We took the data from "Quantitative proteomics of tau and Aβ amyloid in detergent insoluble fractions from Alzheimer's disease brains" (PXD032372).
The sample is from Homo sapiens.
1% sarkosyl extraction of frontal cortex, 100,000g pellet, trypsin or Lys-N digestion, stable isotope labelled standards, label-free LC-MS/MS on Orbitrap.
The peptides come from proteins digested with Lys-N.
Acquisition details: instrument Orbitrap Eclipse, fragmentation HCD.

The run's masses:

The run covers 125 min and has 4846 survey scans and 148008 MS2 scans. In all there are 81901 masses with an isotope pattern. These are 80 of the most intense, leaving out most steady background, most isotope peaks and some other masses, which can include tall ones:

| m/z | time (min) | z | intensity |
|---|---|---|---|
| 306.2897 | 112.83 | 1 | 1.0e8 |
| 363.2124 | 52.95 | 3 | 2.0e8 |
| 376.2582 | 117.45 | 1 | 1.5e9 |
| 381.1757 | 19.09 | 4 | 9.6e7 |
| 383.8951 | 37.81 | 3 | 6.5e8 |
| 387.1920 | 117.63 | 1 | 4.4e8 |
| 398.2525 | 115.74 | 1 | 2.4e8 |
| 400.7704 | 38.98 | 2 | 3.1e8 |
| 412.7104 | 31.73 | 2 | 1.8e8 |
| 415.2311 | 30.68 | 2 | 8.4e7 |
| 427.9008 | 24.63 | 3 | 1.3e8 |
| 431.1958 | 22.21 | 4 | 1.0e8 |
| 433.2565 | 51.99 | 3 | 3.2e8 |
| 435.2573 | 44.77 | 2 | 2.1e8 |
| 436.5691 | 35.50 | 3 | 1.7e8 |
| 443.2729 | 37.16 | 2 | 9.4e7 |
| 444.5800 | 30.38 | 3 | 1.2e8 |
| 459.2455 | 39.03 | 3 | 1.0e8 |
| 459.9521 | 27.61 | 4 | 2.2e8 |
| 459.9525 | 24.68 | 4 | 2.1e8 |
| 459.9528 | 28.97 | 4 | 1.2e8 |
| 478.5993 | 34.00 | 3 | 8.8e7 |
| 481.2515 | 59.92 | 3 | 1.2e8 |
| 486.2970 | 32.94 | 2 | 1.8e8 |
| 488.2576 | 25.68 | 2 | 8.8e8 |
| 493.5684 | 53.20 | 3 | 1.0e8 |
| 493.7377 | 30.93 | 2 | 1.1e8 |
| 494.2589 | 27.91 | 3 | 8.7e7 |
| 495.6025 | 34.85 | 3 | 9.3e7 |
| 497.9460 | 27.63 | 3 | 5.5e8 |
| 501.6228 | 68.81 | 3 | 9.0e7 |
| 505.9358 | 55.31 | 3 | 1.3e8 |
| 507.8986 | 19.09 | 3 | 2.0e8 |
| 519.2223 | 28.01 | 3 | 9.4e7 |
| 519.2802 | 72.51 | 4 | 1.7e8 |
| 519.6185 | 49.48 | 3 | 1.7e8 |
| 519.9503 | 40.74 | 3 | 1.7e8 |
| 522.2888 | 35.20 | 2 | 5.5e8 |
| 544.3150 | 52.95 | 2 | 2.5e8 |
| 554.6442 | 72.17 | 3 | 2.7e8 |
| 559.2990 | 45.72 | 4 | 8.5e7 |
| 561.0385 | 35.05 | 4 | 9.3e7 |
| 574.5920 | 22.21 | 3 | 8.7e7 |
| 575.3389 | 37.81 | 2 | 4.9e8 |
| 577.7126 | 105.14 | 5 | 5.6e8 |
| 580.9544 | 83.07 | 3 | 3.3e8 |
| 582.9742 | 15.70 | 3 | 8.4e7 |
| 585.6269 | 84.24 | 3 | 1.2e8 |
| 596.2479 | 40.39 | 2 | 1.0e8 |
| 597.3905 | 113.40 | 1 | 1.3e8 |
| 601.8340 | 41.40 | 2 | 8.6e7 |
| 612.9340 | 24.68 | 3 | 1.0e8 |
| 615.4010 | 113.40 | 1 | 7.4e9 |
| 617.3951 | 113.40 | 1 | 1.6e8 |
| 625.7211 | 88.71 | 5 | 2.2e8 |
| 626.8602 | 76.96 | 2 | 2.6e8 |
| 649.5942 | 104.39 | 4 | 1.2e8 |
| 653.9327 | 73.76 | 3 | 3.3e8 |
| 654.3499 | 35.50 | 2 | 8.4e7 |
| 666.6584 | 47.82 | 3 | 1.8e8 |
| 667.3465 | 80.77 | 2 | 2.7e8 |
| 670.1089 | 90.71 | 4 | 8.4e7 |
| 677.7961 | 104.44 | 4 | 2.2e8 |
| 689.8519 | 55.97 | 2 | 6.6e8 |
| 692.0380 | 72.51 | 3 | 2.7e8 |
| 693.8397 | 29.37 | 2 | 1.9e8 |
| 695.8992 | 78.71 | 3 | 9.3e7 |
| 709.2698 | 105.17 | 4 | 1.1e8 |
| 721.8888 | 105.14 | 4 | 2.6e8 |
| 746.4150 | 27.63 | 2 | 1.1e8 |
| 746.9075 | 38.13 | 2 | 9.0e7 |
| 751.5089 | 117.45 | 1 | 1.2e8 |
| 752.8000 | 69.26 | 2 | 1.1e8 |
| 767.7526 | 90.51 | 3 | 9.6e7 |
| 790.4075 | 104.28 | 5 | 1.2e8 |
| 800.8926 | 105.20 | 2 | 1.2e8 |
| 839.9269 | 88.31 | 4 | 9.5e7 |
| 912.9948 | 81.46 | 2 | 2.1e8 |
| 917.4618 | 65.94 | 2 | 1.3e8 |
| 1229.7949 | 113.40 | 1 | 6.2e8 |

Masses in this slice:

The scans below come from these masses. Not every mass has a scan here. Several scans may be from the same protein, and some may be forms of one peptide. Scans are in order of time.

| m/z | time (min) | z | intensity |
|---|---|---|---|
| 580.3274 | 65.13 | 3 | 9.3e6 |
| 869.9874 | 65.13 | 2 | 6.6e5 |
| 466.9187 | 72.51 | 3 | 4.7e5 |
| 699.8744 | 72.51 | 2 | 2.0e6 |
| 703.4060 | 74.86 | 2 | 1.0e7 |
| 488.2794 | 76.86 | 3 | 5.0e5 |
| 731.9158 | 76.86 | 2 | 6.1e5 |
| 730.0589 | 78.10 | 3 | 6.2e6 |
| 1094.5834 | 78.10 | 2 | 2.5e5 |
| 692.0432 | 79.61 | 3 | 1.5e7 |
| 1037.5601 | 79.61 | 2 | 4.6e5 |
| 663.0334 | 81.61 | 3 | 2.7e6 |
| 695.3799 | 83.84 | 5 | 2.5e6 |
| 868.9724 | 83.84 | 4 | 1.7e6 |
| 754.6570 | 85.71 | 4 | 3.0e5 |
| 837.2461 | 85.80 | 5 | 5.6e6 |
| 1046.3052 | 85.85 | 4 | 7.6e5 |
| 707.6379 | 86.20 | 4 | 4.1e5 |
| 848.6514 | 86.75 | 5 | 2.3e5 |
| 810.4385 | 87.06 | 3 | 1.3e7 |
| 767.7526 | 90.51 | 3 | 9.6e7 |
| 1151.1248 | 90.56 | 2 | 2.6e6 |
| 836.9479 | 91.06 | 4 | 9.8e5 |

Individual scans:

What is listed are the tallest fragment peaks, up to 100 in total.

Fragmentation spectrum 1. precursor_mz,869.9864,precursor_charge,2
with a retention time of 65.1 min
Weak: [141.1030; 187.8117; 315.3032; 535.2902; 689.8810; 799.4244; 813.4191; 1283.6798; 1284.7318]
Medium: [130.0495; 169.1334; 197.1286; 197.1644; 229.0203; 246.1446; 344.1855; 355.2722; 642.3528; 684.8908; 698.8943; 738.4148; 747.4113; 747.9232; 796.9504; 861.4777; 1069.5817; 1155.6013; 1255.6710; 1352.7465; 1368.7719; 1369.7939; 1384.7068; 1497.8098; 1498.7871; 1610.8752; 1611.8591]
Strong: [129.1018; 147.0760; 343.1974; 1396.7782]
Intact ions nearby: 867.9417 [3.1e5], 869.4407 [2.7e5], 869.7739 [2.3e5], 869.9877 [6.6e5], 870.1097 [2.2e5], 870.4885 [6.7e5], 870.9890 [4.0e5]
Match: KLLEGEENRITIPVQ
ID confidence: 99%
Peak assignments: {"147.0760": "y1+", "246.1446": "y2+", "343.1974": "y3+", "1255.6710": "y11+", "1384.7068": "y12+", "1497.8098": "y13+", "1610.8752": "y14+", "355.2722": "b3+", "799.4244": "b7+", "1069.5817": "b9+", "535.2902": "b9++", "1283.6798": "b11+", "642.3528": "b11++", "1396.7782": "b12+", "698.8943": "b12++", "747.4113": "b13++", "796.9504": "b14++", "130.0495": "y1-NH3+", "689.8810": "b12-H2O++", "738.4148": "b13-H2O++", "861.4777": "precursor-NH3++", "169.1334": "int. PV-CO", "197.1286": "int. PV"}

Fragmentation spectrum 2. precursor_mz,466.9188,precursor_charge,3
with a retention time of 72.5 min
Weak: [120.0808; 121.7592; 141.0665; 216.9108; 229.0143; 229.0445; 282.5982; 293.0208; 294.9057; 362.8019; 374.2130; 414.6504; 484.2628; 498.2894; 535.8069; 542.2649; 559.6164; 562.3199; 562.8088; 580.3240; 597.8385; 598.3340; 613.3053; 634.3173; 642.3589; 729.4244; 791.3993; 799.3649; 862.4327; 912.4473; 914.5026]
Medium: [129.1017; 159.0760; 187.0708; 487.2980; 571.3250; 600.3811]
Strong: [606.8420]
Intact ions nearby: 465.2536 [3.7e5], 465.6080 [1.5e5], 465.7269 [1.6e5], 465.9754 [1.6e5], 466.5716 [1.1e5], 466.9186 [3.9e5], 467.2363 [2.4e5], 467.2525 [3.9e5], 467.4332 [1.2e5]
Match: DAAARNAELLRQA
ID confidence: 99%
Peak assignments: {"374.2130": "y3+", "487.2980": "y4+", "600.3811": "y5+", "729.4244": "y6+", "914.5026": "y8+", "535.8069": "y9++", "571.3250": "y10++", "606.8420": "y11++", "642.3589": "y12++", "187.0708": "b2+", "799.3649": "b8+", "912.4473": "b9+", "562.3199": "y10-H2O++", "562.8088": "y10-NH3++", "597.8385": "y11-H2O++", "598.3340": "y11-NH3++", "159.0760": "a2+"}

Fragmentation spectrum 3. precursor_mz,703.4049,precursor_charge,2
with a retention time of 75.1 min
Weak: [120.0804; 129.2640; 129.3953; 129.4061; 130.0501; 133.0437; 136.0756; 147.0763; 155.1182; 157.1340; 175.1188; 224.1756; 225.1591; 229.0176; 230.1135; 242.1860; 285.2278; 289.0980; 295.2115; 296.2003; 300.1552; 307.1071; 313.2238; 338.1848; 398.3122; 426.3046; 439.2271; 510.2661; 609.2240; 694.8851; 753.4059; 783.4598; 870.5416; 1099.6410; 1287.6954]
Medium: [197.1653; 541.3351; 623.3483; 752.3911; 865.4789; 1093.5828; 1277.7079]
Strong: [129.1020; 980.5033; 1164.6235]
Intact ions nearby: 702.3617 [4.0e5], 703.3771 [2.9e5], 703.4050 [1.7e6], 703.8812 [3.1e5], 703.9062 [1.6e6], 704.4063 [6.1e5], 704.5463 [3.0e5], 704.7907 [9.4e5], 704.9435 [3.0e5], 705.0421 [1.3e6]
Match: KLALDIEIATYR
ID confidence: 50%
Other candidates: KLALDLEIATYR (50%)
These differ only by I and L, which have the same mass.
Peak assignments, assuming the first: {"175.1188": "y1+", "338.1848": "y2+", "439.2271": "y3+", "510.2661": "y4+", "623.3483": "y5+", "752.3911": "y6+", "865.4789": "y7+", "980.5033": "y8+", "1093.5828": "y9+", "1164.6235": "y10+", "1277.7079": "y11+", "242.1860": "b2+", "313.2238": "b3+", "426.3046": "b4+", "541.3351": "b5+", "783.4598": "b7+", "224.1756": "b2-H2O+", "225.1591": "b2-NH3+", "295.2115": "b3-H2O+", "296.2003": "b3-NH3+", "285.2278": "a3+", "398.3122": "a4+", "694.8851": "precursor-NH3++", "300.1552": "int. ALD", "136.0756": "immonium Y"}

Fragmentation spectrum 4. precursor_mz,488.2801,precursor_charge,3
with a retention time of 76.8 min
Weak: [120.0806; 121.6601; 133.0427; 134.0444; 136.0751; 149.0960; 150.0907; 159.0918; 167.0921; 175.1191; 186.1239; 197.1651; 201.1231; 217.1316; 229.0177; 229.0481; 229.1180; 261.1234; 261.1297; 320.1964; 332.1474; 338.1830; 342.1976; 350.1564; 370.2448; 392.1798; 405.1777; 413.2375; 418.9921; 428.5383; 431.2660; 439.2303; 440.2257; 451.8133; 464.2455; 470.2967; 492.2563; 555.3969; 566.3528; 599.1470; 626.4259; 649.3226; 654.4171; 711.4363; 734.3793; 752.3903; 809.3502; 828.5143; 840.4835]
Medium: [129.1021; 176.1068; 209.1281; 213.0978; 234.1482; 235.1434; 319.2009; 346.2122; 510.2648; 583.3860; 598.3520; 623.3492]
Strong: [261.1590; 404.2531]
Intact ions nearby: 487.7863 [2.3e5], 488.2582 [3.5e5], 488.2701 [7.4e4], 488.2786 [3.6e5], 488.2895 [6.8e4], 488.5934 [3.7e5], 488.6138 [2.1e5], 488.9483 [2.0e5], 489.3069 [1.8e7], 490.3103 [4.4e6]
Match: (cam)-KLALDIEIATYR
ID confidence: 35%
Other candidates: K(cam)LALDIEIATYR (30%); AKLGLDIEIATYR (5%)
Peak assignments, assuming the first: {"175.1191": "y1+", "338.1830": "y2+", "439.2303": "y3+", "510.2648": "y4+", "623.3492": "y5+", "752.3903": "y6+", "186.1239": "b1+", "370.2448": "b3+", "598.3520": "b5+", "711.4363": "b6+", "840.4835": "b7+", "492.2563": "y4-H2O+", "734.3793": "y6-H2O+", "136.0751": "immonium Y"}

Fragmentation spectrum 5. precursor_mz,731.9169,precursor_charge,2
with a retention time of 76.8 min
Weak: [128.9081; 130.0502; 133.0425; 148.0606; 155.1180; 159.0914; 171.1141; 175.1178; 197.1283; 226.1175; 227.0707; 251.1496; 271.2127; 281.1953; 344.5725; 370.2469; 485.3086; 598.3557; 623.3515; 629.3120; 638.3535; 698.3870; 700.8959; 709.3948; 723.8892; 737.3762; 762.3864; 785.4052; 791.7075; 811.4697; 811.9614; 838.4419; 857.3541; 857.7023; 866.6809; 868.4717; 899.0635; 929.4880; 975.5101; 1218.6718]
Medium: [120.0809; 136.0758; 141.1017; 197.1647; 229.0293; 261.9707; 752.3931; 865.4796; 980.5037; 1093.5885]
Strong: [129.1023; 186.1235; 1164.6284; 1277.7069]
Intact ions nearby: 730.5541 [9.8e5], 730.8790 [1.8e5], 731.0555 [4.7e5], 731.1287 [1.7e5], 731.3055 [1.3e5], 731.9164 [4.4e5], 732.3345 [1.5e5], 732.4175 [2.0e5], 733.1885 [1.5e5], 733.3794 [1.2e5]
Match: K(cam)LALDIEIATYR
ID confidence: 40%
Other candidates: (cam)-KLALDIEIATYR (40%); (cam)-KLALDLEIATYR (5%)
Peak assignments, assuming the first: {"175.1178": "y1+", "623.3515": "y5+", "752.3931": "y6+", "865.4796": "y7+", "980.5037": "y8+", "1093.5885": "y9+", "1164.6284": "y10+", "1277.7069": "y11+", "370.2469": "b3+", "598.3557": "b5+", "281.1953": "b2-H2O+", "271.2127": "a2+", "136.0758": "immonium Y"}

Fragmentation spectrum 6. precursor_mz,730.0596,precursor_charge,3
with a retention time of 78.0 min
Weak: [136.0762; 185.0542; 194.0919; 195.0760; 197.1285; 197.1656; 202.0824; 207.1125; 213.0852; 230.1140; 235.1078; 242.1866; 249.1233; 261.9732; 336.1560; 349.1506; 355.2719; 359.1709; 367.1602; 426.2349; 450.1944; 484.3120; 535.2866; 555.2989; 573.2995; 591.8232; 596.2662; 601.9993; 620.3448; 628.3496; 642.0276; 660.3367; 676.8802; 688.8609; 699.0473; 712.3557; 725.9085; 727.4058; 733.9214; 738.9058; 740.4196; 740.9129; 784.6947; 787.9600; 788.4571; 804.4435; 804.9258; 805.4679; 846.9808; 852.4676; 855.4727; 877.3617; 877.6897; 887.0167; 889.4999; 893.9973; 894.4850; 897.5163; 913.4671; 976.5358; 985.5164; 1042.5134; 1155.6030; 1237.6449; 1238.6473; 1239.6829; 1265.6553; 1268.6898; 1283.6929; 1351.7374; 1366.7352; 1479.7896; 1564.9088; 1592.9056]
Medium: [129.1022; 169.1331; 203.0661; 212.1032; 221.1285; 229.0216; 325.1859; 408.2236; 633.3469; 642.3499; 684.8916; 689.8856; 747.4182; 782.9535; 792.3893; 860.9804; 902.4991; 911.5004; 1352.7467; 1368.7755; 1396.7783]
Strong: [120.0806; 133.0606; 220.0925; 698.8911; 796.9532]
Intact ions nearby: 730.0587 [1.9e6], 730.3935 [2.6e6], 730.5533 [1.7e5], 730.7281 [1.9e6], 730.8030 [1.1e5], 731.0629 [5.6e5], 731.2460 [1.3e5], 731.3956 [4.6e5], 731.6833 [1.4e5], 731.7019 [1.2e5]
Against scan 1, the neutral mass is about 449.20 Da heavier. Shared peaks include that scan's b3+, b9++, b11+, b11++, b12+, b12++, b13++ and b14++. Shifted by that mass: that scan's y1+ to 596.2662 (y5+ here), y3+ to 792.3893 (y7+ here).
Match: KLLEGEENRITIPVQTFSN
ID confidence: 99%
Peak assignments: {"133.0606": "y1+", "220.0925": "y2+", "367.1602": "y3+", "596.2662": "y5+", "792.3893": "y7+", "242.1866": "b2+", "355.2719": "b3+", "484.3120": "b4+", "913.4671": "b8+", "535.2866": "b9++", "591.8232": "b10++", "1283.6929": "b11+", "642.3499": "b11++", "1396.7783": "b12+", "698.8911": "b12++", "747.4182": "b13++", "1592.9056": "b14+", "796.9532": "b14++", "860.9804": "b15++", "911.5004": "b16++", "202.0824": "y2-H2O+", "203.0661": "y2-NH3+", "349.1506": "y3-H2O+", "450.1944": "y4-H2O+", "169.1331": "b3-H2O++", "633.3469": "b11-H2O++", "689.8856": "b12-H2O++", "738.9058": "b13-NH3++", "852.4676": "b15-NH3++", "902.4991": "b16-H2O++", "1368.7755": "a12+", "1564.9088": "a14+", "197.1285": "int. PV", "207.1125": "int. FS-CO", "212.1032": "int. QT-H2O", "221.1285": "int. TF-CO", "230.1140": "int. QT", "235.1078": "int. FS", "249.1233": "int. TF", "325.1859": "int. PVQ", "336.1560": "int. TFS", "426.2349": "int. PVQT", "573.2995": "int. PVQTF", "660.3367": "int. PVQTFS", "120.0806": "immonium F"}

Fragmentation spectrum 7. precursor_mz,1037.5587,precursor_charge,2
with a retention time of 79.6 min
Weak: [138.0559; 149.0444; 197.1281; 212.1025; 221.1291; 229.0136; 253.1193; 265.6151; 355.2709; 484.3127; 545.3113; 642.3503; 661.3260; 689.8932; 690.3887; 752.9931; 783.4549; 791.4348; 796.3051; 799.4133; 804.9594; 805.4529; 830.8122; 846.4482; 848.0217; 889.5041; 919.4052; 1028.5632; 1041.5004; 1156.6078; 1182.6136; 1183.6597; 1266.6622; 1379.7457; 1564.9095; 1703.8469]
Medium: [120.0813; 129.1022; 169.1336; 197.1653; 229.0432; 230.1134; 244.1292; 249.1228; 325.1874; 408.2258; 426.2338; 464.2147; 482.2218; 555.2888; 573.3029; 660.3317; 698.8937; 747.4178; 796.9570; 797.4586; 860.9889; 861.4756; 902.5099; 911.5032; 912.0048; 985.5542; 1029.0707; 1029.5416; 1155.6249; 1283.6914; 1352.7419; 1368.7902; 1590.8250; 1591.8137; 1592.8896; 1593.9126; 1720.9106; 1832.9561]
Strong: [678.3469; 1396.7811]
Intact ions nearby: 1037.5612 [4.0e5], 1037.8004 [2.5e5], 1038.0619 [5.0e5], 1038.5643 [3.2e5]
Against scan 6, the neutral mass is about 114.05 Da lighter. Recurring here: that scan's b11++, b12+, b12++, b13++, b14+, b14++, b15++ and b16++. Moved by the same mass: that scan's b8+ to 799.4133 (b7+ here), y5+ to 482.2218 (y4+ here), y7+ to 678.3469 (y6+ here).
Match: KLLEGEENRITIPVQTFS
ID confidence: 99%
Peak assignments: {"253.1193": "y2+", "482.2218": "y4+", "678.3469": "y6+", "791.4348": "y7+", "1590.8250": "y14+", "1832.9561": "y16+", "355.2709": "b3+", "484.3127": "b4+", "799.4133": "b7+", "1283.6914": "b11+", "642.3503": "b11++", "1396.7811": "b12+", "698.8937": "b12++", "747.4178": "b13++", "1592.8896": "b14+", "796.9570": "b14++", "860.9889": "b15++", "911.5032": "b16++", "464.2147": "y4-H2O+", "660.3317": "y6-H2O+", "661.3260": "y6-NH3+", "1266.6622": "b11-NH3+", "1379.7457": "b12-NH3+", "689.8932": "b12-H2O++", "690.3887": "b12-NH3++", "902.5099": "b16-H2O++", "1368.7902": "a12+", "1564.9095": "a14+", "1028.5632": "precursor-H2O++", "169.1336": "int. PV-CO", "197.1281": "int. PV", "212.1025": "int. QT-H2O", "221.1291": "int. TF-CO", "230.1134": "int. QT", "249.1228": "int. TF", "325.1874": "int. PVQ", "426.2338": "int. PVQT", "573.3029": "int. PVQTF", "120.0813": "immonium F", "797.4586": "b14++ 13C", "912.0048": "b16++ 13C", "1029.0707": "precursor-H2O++ 13C"}

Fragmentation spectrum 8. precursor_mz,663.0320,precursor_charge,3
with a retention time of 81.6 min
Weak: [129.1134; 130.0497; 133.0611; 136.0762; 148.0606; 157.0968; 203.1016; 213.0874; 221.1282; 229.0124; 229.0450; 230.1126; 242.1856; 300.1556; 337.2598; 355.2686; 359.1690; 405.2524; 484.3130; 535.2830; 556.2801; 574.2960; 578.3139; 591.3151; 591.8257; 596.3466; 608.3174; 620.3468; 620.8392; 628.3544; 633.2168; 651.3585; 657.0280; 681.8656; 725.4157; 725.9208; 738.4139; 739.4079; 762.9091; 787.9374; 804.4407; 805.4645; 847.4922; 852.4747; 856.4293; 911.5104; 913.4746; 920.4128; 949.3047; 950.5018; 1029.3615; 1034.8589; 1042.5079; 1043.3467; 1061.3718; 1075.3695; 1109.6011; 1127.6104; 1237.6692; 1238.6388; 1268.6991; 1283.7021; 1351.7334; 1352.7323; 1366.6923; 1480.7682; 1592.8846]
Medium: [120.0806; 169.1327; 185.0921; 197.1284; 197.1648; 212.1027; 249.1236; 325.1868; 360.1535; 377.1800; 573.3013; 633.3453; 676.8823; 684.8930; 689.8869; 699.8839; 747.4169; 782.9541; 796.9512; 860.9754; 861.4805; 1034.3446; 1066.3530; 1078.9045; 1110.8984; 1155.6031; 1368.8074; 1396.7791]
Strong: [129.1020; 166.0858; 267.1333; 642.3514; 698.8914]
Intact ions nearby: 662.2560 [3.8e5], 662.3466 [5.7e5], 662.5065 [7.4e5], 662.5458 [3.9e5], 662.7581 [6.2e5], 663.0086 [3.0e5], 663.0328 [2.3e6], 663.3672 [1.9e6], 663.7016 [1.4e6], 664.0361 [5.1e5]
Against scan 7, the neutral mass is about 87.03 Da lighter. Shared peaks include scan 7's b11++, b12+, b12++, b13++, b14+, b14++, b15++ and b16++. Moved by the same mass: that scan's y2+ to 166.0858 (y1+ here), y6+ to 591.3151 (y5+ here).
Match: KLLEGEENRITIPVQTF
ID confidence: 99%
Peak assignments: {"166.0858": "y1+", "267.1333": "y2+", "591.3151": "y5+", "242.1856": "b2+", "355.2686": "b3+", "484.3130": "b4+", "535.2830": "b9++", "591.8257": "b10++", "1283.7021": "b11+", "642.3514": "b11++", "1396.7791": "b12+", "698.8914": "b12++", "747.4169": "b13++", "1592.8846": "b14+", "796.9512": "b14++", "860.9754": "b15++", "911.5104": "b16++", "249.1236": "y2-H2O+", "377.1800": "y3-H2O+", "573.3013": "y5-H2O+", "337.2598": "b3-H2O+", "169.1327": "b3-H2O++", "633.3453": "b11-H2O++", "689.8869": "b12-H2O++", "738.4139": "b13-H2O++", "787.9374": "b14-H2O++", "852.4747": "b15-NH3++", "657.0280": "precursor-H2O+++", "197.1284": "int. PV", "212.1027": "int. QT-H2O", "230.1126": "int. QT", "300.1556": "int. LEG", "325.1868": "int. PVQ", "120.0806": "immonium F", "129.1134": "immonium R", "861.4805": "b15++ 13C"}

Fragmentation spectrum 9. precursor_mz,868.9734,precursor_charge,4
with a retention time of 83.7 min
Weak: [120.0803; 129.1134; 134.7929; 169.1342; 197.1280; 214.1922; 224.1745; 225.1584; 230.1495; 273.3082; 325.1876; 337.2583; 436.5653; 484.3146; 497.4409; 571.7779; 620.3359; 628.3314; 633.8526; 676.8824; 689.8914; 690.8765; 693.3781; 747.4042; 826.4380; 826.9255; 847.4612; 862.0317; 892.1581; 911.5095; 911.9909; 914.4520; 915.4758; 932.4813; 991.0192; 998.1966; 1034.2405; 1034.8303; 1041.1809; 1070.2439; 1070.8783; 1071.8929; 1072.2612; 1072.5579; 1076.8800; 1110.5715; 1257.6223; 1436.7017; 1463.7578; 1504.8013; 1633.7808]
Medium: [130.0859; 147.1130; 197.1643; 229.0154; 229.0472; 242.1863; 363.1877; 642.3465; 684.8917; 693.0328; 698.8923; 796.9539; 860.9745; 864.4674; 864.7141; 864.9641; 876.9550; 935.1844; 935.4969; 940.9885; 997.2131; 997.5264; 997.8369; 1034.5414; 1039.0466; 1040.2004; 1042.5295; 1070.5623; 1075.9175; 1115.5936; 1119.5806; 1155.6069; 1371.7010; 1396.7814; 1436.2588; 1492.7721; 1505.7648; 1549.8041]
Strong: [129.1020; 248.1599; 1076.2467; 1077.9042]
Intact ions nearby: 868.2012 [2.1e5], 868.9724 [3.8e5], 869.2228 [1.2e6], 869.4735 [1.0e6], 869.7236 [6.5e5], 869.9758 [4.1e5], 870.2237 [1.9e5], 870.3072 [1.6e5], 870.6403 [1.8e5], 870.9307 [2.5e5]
Compared with scan 6, this peptide measures about 1284.71 Da heavier. Recurring here: scan 6's b2+, b4+, b11++, b12+, b12++, b14++, b15++ and b16++. Shifted by that mass: that scan's y2+ to 1504.8013 (y13+ here).
Match: KLLEGEENRITIPVQTFSNLQIRETSLDTK
ID confidence: 99%
Peak assignments: {"147.1130": "y1+", "248.1599": "y2+", "363.1877": "y3+", "1504.8013": "y13+", "826.4380": "y14++", "876.9550": "y15++", "940.9885": "y16++", "1039.0466": "y18++", "693.0328": "y18+++", "892.1581": "y23+++", "935.1844": "y24+++", "1040.2004": "y27+++", "1077.9042": "y28+++", "1115.5936": "y29+++", "242.1863": "b2+", "484.3146": "b4+", "642.3465": "b11++", "1396.7814": "b12+", "698.8923": "b12++", "796.9539": "b14++", "860.9745": "b15++", "911.5095": "b16++", "1075.9175": "b28+++", "129.1020": "y1-H2O+", "130.0859": "y1-NH3+", "230.1495": "y2-H2O+", "932.4813": "y8-NH3+", "224.1745": "b2-H2O+", "225.1584": "b2-NH3+", "337.2583": "b3-H2O+", "169.1342": "b3-H2O++", "689.8914": "b12-H2O++", "214.1922": "a2+", "864.4674": "precursor-H2O++++", "864.7141": "precursor-NH3++++", "197.1280": "int. PV", "325.1876": "int. PVQ", "120.0803": "immonium F", "129.1134": "immonium R", "864.9641": "precursor-NH3++++ 13C", "1076.2467": "b28+++ 13C"}

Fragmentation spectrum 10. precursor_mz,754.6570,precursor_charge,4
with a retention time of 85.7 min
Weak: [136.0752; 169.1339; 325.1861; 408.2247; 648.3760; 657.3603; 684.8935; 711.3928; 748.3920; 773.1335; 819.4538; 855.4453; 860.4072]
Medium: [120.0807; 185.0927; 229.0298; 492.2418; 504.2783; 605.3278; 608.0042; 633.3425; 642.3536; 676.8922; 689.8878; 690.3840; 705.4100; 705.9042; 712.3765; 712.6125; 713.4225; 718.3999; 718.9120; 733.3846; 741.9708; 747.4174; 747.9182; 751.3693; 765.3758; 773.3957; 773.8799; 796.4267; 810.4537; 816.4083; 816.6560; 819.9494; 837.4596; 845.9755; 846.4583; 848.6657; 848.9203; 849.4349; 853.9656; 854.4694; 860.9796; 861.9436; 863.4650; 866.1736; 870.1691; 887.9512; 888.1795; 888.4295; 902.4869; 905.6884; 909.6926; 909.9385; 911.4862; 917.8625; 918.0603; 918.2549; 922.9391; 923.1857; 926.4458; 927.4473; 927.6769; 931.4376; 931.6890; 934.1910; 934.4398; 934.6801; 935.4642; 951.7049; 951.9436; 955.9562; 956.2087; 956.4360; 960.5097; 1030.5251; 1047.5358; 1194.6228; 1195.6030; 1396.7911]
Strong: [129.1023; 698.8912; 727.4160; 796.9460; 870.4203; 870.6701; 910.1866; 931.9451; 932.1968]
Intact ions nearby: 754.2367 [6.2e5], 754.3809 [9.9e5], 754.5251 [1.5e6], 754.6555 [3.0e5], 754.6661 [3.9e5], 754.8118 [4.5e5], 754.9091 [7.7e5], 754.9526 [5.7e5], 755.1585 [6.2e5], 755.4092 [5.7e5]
Compared with scan 9, this peptide measures about 457.27 Da lighter. Shared peaks include scan 9's b11++, b12+, b12++, b14++ and b15++. Moved by the same mass: scan 9's y13+ to 1047.5358 (y9+ here).
Match: KLLEGEENRITIPVQTFSNLQIRETS
ID confidence: 90%
Peak assignments: {"492.2418": "y4+", "605.3278": "y5+", "733.3846": "y6+", "846.4583": "y7+", "960.5097": "y8+", "1047.5358": "y9+", "1194.6228": "y10+", "712.3765": "y12++", "642.3536": "b11++", "1396.7911": "b12+", "698.8912": "b12++", "747.4174": "b13++", "796.9460": "b14++", "860.9796": "b15++", "608.0042": "b16+++", "1030.5251": "y9-NH3+", "169.1339": "b3-H2O++", "633.3425": "b11-H2O++", "689.8878": "b12-H2O++", "690.3840": "b12-NH3++", "902.4869": "b16-H2O++", "325.1861": "int. PVQ", "120.0807": "immonium F", "747.9182": "b13++ 13C"}

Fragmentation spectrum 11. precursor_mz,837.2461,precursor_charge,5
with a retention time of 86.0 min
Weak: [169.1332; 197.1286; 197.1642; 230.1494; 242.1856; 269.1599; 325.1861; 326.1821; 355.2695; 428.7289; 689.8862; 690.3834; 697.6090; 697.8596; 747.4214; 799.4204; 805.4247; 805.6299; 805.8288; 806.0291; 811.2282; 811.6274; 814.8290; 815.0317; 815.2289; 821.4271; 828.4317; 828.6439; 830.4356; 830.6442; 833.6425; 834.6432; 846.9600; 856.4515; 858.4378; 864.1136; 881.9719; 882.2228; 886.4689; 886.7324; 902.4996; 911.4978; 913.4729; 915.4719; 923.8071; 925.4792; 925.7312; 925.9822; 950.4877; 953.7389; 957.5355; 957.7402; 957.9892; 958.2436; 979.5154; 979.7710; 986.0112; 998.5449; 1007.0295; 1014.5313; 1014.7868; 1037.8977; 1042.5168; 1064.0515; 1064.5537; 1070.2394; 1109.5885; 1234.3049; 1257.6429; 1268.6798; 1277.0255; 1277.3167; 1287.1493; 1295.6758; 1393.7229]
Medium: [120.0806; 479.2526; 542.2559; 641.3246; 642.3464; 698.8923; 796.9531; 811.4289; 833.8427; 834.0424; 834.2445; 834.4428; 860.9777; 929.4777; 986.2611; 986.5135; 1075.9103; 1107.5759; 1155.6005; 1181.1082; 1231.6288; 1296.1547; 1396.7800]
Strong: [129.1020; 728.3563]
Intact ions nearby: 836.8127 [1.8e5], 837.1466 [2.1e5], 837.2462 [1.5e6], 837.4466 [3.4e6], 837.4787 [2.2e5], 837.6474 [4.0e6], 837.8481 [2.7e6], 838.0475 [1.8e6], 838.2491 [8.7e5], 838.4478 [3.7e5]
Compared with scan 9, the neutral mass is about 709.33 Da heavier. Recurring here: scan 9's b2+, b11++, b12+, b12++, b14++, b15++, b16++ and b28+++. Moved by the same mass, divided by the ion's charge: scan 9's y1+ to 856.4515 (y8+ here), y14++ to 1181.1082 (y21++ here), y15++ to 1231.6288 (y22++ here), y16++ to 1295.6758 (y23++ here), y18++ to 1393.7229 (y25++ here).
Match: KLLEGEENRITIPVQTFSNLQIRETSLDTKSVSEGHL
ID confidence: 99%
Peak assignments: {"269.1599": "y2+", "326.1821": "y3+", "542.2559": "y5+", "641.3246": "y6+", "728.3563": "y7+", "856.4515": "y8+", "428.7289": "y8++", "479.2526": "y9++", "886.4689": "y16++", "950.4877": "y17++", "1007.0295": "y18++", "1064.0515": "y19++", "1107.5759": "y20++", "1181.1082": "y21++", "1231.6288": "y22++", "821.4271": "y22+++", "1295.6758": "y23++", "864.1136": "y23+++", "1393.7229": "y25++", "929.4777": "y25+++", "811.6274": "y36^5", "242.1856": "b2+", "355.2695": "b3+", "799.4204": "b7+", "913.4729": "b8+", "642.3464": "b11++", "1396.7800": "b12+", "698.8923": "b12++", "747.4214": "b13++", "796.9531": "b14++", "860.9777": "b15++", "911.4978": "b16++", "1075.9103": "b28+++", "1109.5885": "b29+++", "1287.1493": "y23-NH3++", "169.1332": "b3-H2O++", "689.8862": "b12-H2O++", "690.3834": "b12-NH3++", "902.4996": "b16-H2O++", "833.6425": "precursor-H2O^5", "833.8427": "precursor-NH3^5", "197.1286": "int. PV", "230.1494": "int. TK", "325.1861": "int. PVQ", "120.0806": "immonium F", "834.0424": "precursor-NH3^5 13C", "834.2445": "precursor-NH3^5 13C2", "834.4428": "precursor-NH3^5 13C3", "1064.5537": "y19++ 13C"}

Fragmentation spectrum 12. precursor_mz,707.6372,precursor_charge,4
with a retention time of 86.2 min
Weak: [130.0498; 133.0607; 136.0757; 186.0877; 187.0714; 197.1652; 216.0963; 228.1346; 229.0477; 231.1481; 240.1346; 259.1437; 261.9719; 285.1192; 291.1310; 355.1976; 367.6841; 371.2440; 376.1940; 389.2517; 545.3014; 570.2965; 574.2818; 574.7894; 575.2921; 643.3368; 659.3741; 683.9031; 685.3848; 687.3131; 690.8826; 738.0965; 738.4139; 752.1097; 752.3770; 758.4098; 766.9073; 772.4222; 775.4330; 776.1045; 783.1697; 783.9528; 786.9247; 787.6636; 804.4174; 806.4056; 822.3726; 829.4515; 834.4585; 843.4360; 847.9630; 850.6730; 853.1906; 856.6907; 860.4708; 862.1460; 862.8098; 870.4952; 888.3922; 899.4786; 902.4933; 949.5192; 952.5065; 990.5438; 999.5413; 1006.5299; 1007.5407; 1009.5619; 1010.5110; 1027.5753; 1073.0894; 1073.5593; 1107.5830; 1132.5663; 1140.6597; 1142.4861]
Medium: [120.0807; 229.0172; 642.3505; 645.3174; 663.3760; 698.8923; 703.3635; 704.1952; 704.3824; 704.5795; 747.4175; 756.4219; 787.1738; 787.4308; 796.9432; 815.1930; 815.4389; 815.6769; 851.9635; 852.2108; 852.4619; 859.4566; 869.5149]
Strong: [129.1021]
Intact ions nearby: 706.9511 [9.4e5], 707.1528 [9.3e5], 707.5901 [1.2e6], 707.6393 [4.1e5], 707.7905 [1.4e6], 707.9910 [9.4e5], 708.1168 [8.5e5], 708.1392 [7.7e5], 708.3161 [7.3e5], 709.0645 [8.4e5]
Relative to scan 10, this peptide measures about 188.08 Da lighter. Shared peaks include scan 10's b11++, b12++, b13++ and b14++. Shifted by that mass: scan 10's y6+ to 545.3014 (y4+ here), y8+ to 772.4222 (y6+ here), y9+ to 859.4566 (y7+ here), y10+ to 1006.5299 (y8+ here).
Match: KLLEGEENRITIPVQTFSNLQIRE
ID confidence: 90%
Peak assignments: {"545.3014": "y4+", "772.4222": "y6+", "859.4566": "y7+", "1006.5299": "y8+", "1107.5830": "y9+", "642.3505": "b11++", "698.8923": "b12++", "747.4175": "b13++", "796.9432": "b14++", "130.0498": "y1-H2O+", "949.5192": "y16-NH3++", "738.4139": "b13-H2O++", "851.9635": "b15-H2O++", "852.4619": "b15-NH3++", "902.4933": "b16-H2O++", "120.0807": "immonium F", "1007.5407": "y8+ 13C"}

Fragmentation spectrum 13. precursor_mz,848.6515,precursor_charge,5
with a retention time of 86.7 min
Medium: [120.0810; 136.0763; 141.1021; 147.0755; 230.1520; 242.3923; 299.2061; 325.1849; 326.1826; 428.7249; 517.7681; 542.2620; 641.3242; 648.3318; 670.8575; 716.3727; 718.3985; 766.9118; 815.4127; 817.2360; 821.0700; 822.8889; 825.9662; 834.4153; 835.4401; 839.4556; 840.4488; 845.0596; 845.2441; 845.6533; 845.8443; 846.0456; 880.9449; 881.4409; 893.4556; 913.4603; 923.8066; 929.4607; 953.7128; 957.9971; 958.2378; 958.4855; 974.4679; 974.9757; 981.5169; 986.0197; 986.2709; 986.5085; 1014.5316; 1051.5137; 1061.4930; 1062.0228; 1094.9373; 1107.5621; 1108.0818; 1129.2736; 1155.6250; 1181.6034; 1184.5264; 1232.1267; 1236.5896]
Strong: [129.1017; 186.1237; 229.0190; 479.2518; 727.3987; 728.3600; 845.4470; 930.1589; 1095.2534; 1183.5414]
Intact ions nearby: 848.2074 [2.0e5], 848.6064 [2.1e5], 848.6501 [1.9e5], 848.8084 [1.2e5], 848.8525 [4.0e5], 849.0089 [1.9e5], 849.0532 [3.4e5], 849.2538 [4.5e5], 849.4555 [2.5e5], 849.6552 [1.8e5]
Match: (cam)-KLLEGEENRITIPVQTFSNLQIRETSLDTKSVSEGHL
ID confidence: 25%
Other candidates: K(cam)LLEGEENRITIPVQTFSNLQIRETSLDTKSVSEGHL (10%)
These differ only in where the modification sits.
Peak assignments, assuming the first: {"326.1826": "y3+", "542.2620": "y5+", "641.3242": "y6+", "728.3600": "y7+", "479.2518": "y9++", "1107.5621": "y20++", "186.1237": "b1+", "299.2061": "b2+", "727.3987": "b6+", "428.7249": "b7++", "670.8575": "b11++", "1094.9373": "b28+++", "141.1021": "b2-H2O++", "718.3985": "b12-H2O++", "766.9118": "b13-H2O++", "845.0596": "precursor-H2O^5", "845.2441": "precursor-NH3^5", "325.1849": "int. PVQ", "120.0810": "immonium F", "845.4470": "precursor-NH3^5 13C", "845.6533": "precursor-NH3^5 13C2"}

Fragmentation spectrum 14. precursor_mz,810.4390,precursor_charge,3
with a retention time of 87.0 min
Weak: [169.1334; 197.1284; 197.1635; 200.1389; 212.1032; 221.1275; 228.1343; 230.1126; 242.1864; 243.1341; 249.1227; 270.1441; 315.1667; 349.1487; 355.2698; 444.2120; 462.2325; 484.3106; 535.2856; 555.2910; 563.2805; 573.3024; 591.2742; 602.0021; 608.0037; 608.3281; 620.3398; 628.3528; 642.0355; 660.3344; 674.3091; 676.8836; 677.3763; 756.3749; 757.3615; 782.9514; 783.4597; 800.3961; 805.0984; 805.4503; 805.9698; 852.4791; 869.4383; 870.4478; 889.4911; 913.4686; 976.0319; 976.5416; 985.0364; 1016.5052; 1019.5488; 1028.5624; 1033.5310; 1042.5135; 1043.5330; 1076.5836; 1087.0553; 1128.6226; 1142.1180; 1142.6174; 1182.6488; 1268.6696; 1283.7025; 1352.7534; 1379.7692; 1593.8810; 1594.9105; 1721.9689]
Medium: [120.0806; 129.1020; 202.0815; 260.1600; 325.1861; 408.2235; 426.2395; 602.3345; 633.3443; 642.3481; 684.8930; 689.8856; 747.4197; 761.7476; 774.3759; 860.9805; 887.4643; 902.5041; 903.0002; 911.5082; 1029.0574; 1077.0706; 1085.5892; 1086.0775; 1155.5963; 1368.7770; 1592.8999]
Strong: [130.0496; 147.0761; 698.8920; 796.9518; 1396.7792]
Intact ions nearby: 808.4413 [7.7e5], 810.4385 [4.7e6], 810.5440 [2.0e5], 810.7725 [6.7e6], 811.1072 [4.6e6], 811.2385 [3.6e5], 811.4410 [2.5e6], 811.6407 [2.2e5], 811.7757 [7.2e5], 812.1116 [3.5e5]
Relative to scan 6, the neutral mass is about 241.14 Da heavier. Shared peaks include scan 6's b11++, b12+, b12++, b13++, b14+, b14++, b15++ and b16++. Moved by the same mass: that scan's y7+ to 1033.5310 (y9+ here).
Match: KLLEGEENRITIPVQTFSNLQ
ID confidence: 99%
Peak assignments: {"147.0761": "y1+", "260.1600": "y2+", "1033.5310": "y9+", "242.1864": "b2+", "355.2698": "b3+", "484.3106": "b4+", "913.4686": "b8+", "535.2856": "b9++", "1182.6488": "b10+", "1283.7025": "b11+", "642.3481": "b11++", "1396.7792": "b12+", "698.8920": "b12++", "747.4197": "b13++", "1592.8999": "b14+", "796.9518": "b14++", "860.9805": "b15++", "911.5082": "b16++", "985.0364": "b17++", "1028.5624": "b18++", "1085.5892": "b19++", "1142.1180": "b20++", "130.0496": "y1-NH3+", "243.1341": "y2-NH3+", "444.2120": "y4-NH3+", "591.2742": "y5-NH3+", "1016.5052": "y9-NH3+", "169.1334": "b3-H2O++", "633.3443": "b11-H2O++", "689.8856": "b12-H2O++", "852.4791": "b15-NH3++", "902.5041": "b16-H2O++", "903.0002": "b16-NH3++", "976.0319": "b17-H2O++", "1019.5488": "b18-H2O++", "1076.5836": "b19-H2O++", "1077.0706": "b19-NH3++", "1368.7770": "a12+", "197.1284": "int. PV", "200.1389": "int. VQ-CO", "202.0815": "int. SN", "212.1032": "int. QT-H2O", "221.1275": "int. TF-CO", "228.1343": "int. VQ", "230.1126": "int. QT", "249.1227": "int. TF", "315.1667": "int. SNL", "325.1861": "int. PVQ", "349.1487": "int. FSN", "462.2325": "int. FSNL", "573.3024": "int. PVQTF", "660.3344": "int. PVQTFS", "120.0806": "immonium F", "976.5416": "b17-H2O++ 13C", "1029.0574": "b18++ 13C", "1142.6174": "b20++ 13C"}

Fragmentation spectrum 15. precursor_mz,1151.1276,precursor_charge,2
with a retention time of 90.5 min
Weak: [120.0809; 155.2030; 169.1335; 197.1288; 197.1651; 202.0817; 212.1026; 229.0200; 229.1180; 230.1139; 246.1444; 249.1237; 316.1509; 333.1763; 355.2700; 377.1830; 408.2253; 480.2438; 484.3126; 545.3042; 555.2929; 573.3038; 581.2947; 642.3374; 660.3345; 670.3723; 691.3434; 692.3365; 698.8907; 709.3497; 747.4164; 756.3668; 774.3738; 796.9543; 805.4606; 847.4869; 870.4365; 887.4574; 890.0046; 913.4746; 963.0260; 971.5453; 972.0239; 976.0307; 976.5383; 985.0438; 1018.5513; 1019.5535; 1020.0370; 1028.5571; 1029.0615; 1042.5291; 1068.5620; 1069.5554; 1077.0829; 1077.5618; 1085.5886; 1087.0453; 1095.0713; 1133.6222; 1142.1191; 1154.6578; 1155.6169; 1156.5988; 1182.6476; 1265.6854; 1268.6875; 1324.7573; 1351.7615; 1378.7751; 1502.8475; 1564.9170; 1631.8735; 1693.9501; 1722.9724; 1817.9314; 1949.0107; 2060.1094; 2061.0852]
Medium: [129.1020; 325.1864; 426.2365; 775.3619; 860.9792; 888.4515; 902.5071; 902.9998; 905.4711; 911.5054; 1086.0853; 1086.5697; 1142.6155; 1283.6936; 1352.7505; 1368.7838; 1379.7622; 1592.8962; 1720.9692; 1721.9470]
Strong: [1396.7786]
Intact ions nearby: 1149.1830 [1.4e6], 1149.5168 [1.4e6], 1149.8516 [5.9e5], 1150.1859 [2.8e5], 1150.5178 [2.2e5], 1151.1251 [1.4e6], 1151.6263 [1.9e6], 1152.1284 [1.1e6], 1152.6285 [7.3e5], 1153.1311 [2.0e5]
Against scan 6, this peptide measures about 113.08 Da heavier. The peaks in common include scan 6's b11+, b12+, b12++, b13++, b14+, b14++, b15++ and b16++. Shifted by that mass: that scan's y1+ to 246.1444 (y2+ here), y2+ to 333.1763 (y3+ here), y3+ to 480.2438 (y4+ here), y5+ to 709.3497 (y6+ here), y7+ to 905.4711 (y8+ here).
Match: KLLEGEENRITIPVQTFSNL
ID confidence: 99%
Peak assignments: {"246.1444": "y2+", "333.1763": "y3+", "480.2438": "y4+", "581.2947": "y5+", "709.3497": "y6+", "905.4711": "y8+", "1018.5513": "y9+", "1502.8475": "y13+", "1631.8735": "y14+", "1817.9314": "y16+", "355.2700": "b3+", "484.3126": "b4+", "670.3723": "b6+", "1069.5554": "b9+", "1182.6476": "b10+", "1283.6936": "b11+", "1396.7786": "b12+", "698.8907": "b12++", "747.4164": "b13++", "1592.8962": "b14+", "796.9543": "b14++", "1720.9692": "b15+", "860.9792": "b15++", "911.5054": "b16++", "985.0438": "b17++", "1028.5571": "b18++", "1085.5886": "b19++", "229.1180": "y2-NH3+", "316.1509": "y3-NH3+", "691.3434": "y6-H2O+", "887.4574": "y8-H2O+", "888.4515": "y8-NH3+", "1265.6854": "b11-H2O+", "1378.7751": "b12-H2O+", "1379.7622": "b12-NH3+", "902.5071": "b16-H2O++", "902.9998": "b16-NH3++", "976.0307": "b17-H2O++", "976.5383": "b17-NH3++", "1019.5535": "b18-H2O++", "1020.0370": "b18-NH3++", "1154.6578": "a10+", "1368.7838": "a12+", "1142.1191": "precursor-H2O++", "1142.6155": "precursor-NH3++", "169.1335": "int. PV-CO", "197.1288": "int. PV", "202.0817": "int. SN", "212.1026": "int. QT-H2O", "230.1139": "int. QT", "249.1237": "int. TF", "325.1864": "int. PVQ", "377.1830": "int. QTF", "426.2365": "int. PVQT", "573.3038": "int. PVQTF", "660.3345": "int. PVQTFS", "120.0809": "immonium F", "1029.0615": "b18++ 13C"}

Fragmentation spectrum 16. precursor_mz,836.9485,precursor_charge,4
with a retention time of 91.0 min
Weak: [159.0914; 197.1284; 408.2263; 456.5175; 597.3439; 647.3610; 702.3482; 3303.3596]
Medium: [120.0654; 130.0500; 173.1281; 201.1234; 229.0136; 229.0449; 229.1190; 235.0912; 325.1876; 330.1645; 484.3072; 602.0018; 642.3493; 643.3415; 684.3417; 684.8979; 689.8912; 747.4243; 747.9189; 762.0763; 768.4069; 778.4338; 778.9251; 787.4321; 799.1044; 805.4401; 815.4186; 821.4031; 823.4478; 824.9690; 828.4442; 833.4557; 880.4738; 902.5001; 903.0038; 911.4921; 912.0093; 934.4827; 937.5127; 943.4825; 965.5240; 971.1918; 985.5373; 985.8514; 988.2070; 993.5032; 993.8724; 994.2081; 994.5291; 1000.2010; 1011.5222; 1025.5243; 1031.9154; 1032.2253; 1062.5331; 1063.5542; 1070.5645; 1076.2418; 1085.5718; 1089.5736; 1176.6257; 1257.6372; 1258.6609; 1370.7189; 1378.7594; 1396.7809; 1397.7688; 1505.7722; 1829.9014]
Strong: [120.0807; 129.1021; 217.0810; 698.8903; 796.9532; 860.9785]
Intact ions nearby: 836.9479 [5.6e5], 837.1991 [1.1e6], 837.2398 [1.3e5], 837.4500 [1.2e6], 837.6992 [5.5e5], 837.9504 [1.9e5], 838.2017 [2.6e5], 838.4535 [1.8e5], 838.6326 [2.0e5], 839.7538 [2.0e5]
Relative to scan 9, the neutral mass is about 128.10 Da lighter. The peaks in common include scan 9's b4+, b11++, b12+, b12++, b14++, b15++ and b16++. Shifted by that mass: scan 9's y2+ to 120.0654 (y1+ here), y3+ to 235.0912 (y2+ here).
Match: KLLEGEENRITIPVQTFSNLQIRETSLDT
ID confidence: 90%
Peak assignments: {"120.0654": "y1+", "235.0912": "y2+", "821.4031": "y7+", "934.4827": "y8+", "1062.5331": "y9+", "484.3072": "b4+", "642.3493": "b11++", "1396.7809": "b12+", "698.8903": "b12++", "747.4243": "b13++", "796.9532": "b14++", "860.9785": "b15++", "911.4921": "b16++", "1085.5718": "b19++", "217.0810": "y2-H2O+", "330.1645": "y3-H2O+", "1505.7722": "y13-H2O+", "1378.7594": "b12-H2O+", "689.8912": "b12-H2O++", "902.5001": "b16-H2O++", "903.0038": "b16-NH3++", "173.1281": "int. SL-CO", "197.1284": "int. PV", "201.1234": "int. SL", "229.1190": "int. LD", "325.1876": "int. PVQ", "120.0807": "immonium F"}

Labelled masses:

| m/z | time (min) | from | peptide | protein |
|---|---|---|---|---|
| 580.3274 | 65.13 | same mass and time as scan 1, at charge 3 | KLLEGEENRITIPVQ | GFAP |
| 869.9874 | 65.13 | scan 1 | KLLEGEENRITIPVQ | GFAP |
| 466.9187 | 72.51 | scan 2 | DAAARNAELLRQA | GFAP |
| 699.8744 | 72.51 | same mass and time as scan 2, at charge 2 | DAAARNAELLRQA | GFAP |
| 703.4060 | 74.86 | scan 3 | KLALDIEIATYR (I or L uncertain) | GFAP (or a close relative) |
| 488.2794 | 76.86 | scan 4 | (cam)-KLALDIEIATYR (only a guess) | GFAP (or a close relative), if the peptide is right |
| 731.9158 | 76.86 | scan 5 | K(cam)LALDIEIATYR (site uncertain) | GFAP (or a close relative) |
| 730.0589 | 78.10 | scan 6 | KLLEGEENRITIPVQTFSN | GFAP |
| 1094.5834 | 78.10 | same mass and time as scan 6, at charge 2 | KLLEGEENRITIPVQTFSN | GFAP |
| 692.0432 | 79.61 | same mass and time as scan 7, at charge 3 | KLLEGEENRITIPVQTFS | GFAP |
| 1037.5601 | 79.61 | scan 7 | KLLEGEENRITIPVQTFS | GFAP |
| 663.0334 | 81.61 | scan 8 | KLLEGEENRITIPVQTF | GFAP |
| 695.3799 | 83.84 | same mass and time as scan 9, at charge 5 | KLLEGEENRITIPVQTFSNLQIRETSLDTK | GFAP |
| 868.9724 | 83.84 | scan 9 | KLLEGEENRITIPVQTFSNLQIRETSLDTK | GFAP |
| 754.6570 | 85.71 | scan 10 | KLLEGEENRITIPVQTFSNLQIRETS | GFAP |
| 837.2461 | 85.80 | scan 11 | KLLEGEENRITIPVQTFSNLQIRETSLDTKSVSEGHL | GFAP |
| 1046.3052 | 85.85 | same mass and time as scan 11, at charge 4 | KLLEGEENRITIPVQTFSNLQIRETSLDTKSVSEGHL | GFAP |
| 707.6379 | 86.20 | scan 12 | KLLEGEENRITIPVQTFSNLQIRE | GFAP |
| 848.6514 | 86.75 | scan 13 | (cam)-KLLEGEENRITIPVQTFSNLQIRETSLDTKSVSEGHL (only a guess) | GFAP, if the peptide is right |
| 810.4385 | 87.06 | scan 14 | KLLEGEENRITIPVQTFSNLQ | GFAP |
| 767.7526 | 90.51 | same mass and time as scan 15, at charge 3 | KLLEGEENRITIPVQTFSNL | GFAP |
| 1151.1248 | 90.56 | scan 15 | KLLEGEENRITIPVQTFSNL | GFAP |
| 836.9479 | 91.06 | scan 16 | KLLEGEENRITIPVQTFSNLQIRETSLDT | GFAP |

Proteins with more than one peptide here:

- Scans 1, 2, 3, 5, 6, 7, 8, 9, 10, 11, 12, 14, 15 and 16: 13 peptides of Glial fibrillary acidic protein (GFAP, P14136). These scans cover residues 266-278 and 356-404 of its 432 residues. 1 of the peptides could also come from a close relative. Scans 4 and 13 may belong here too.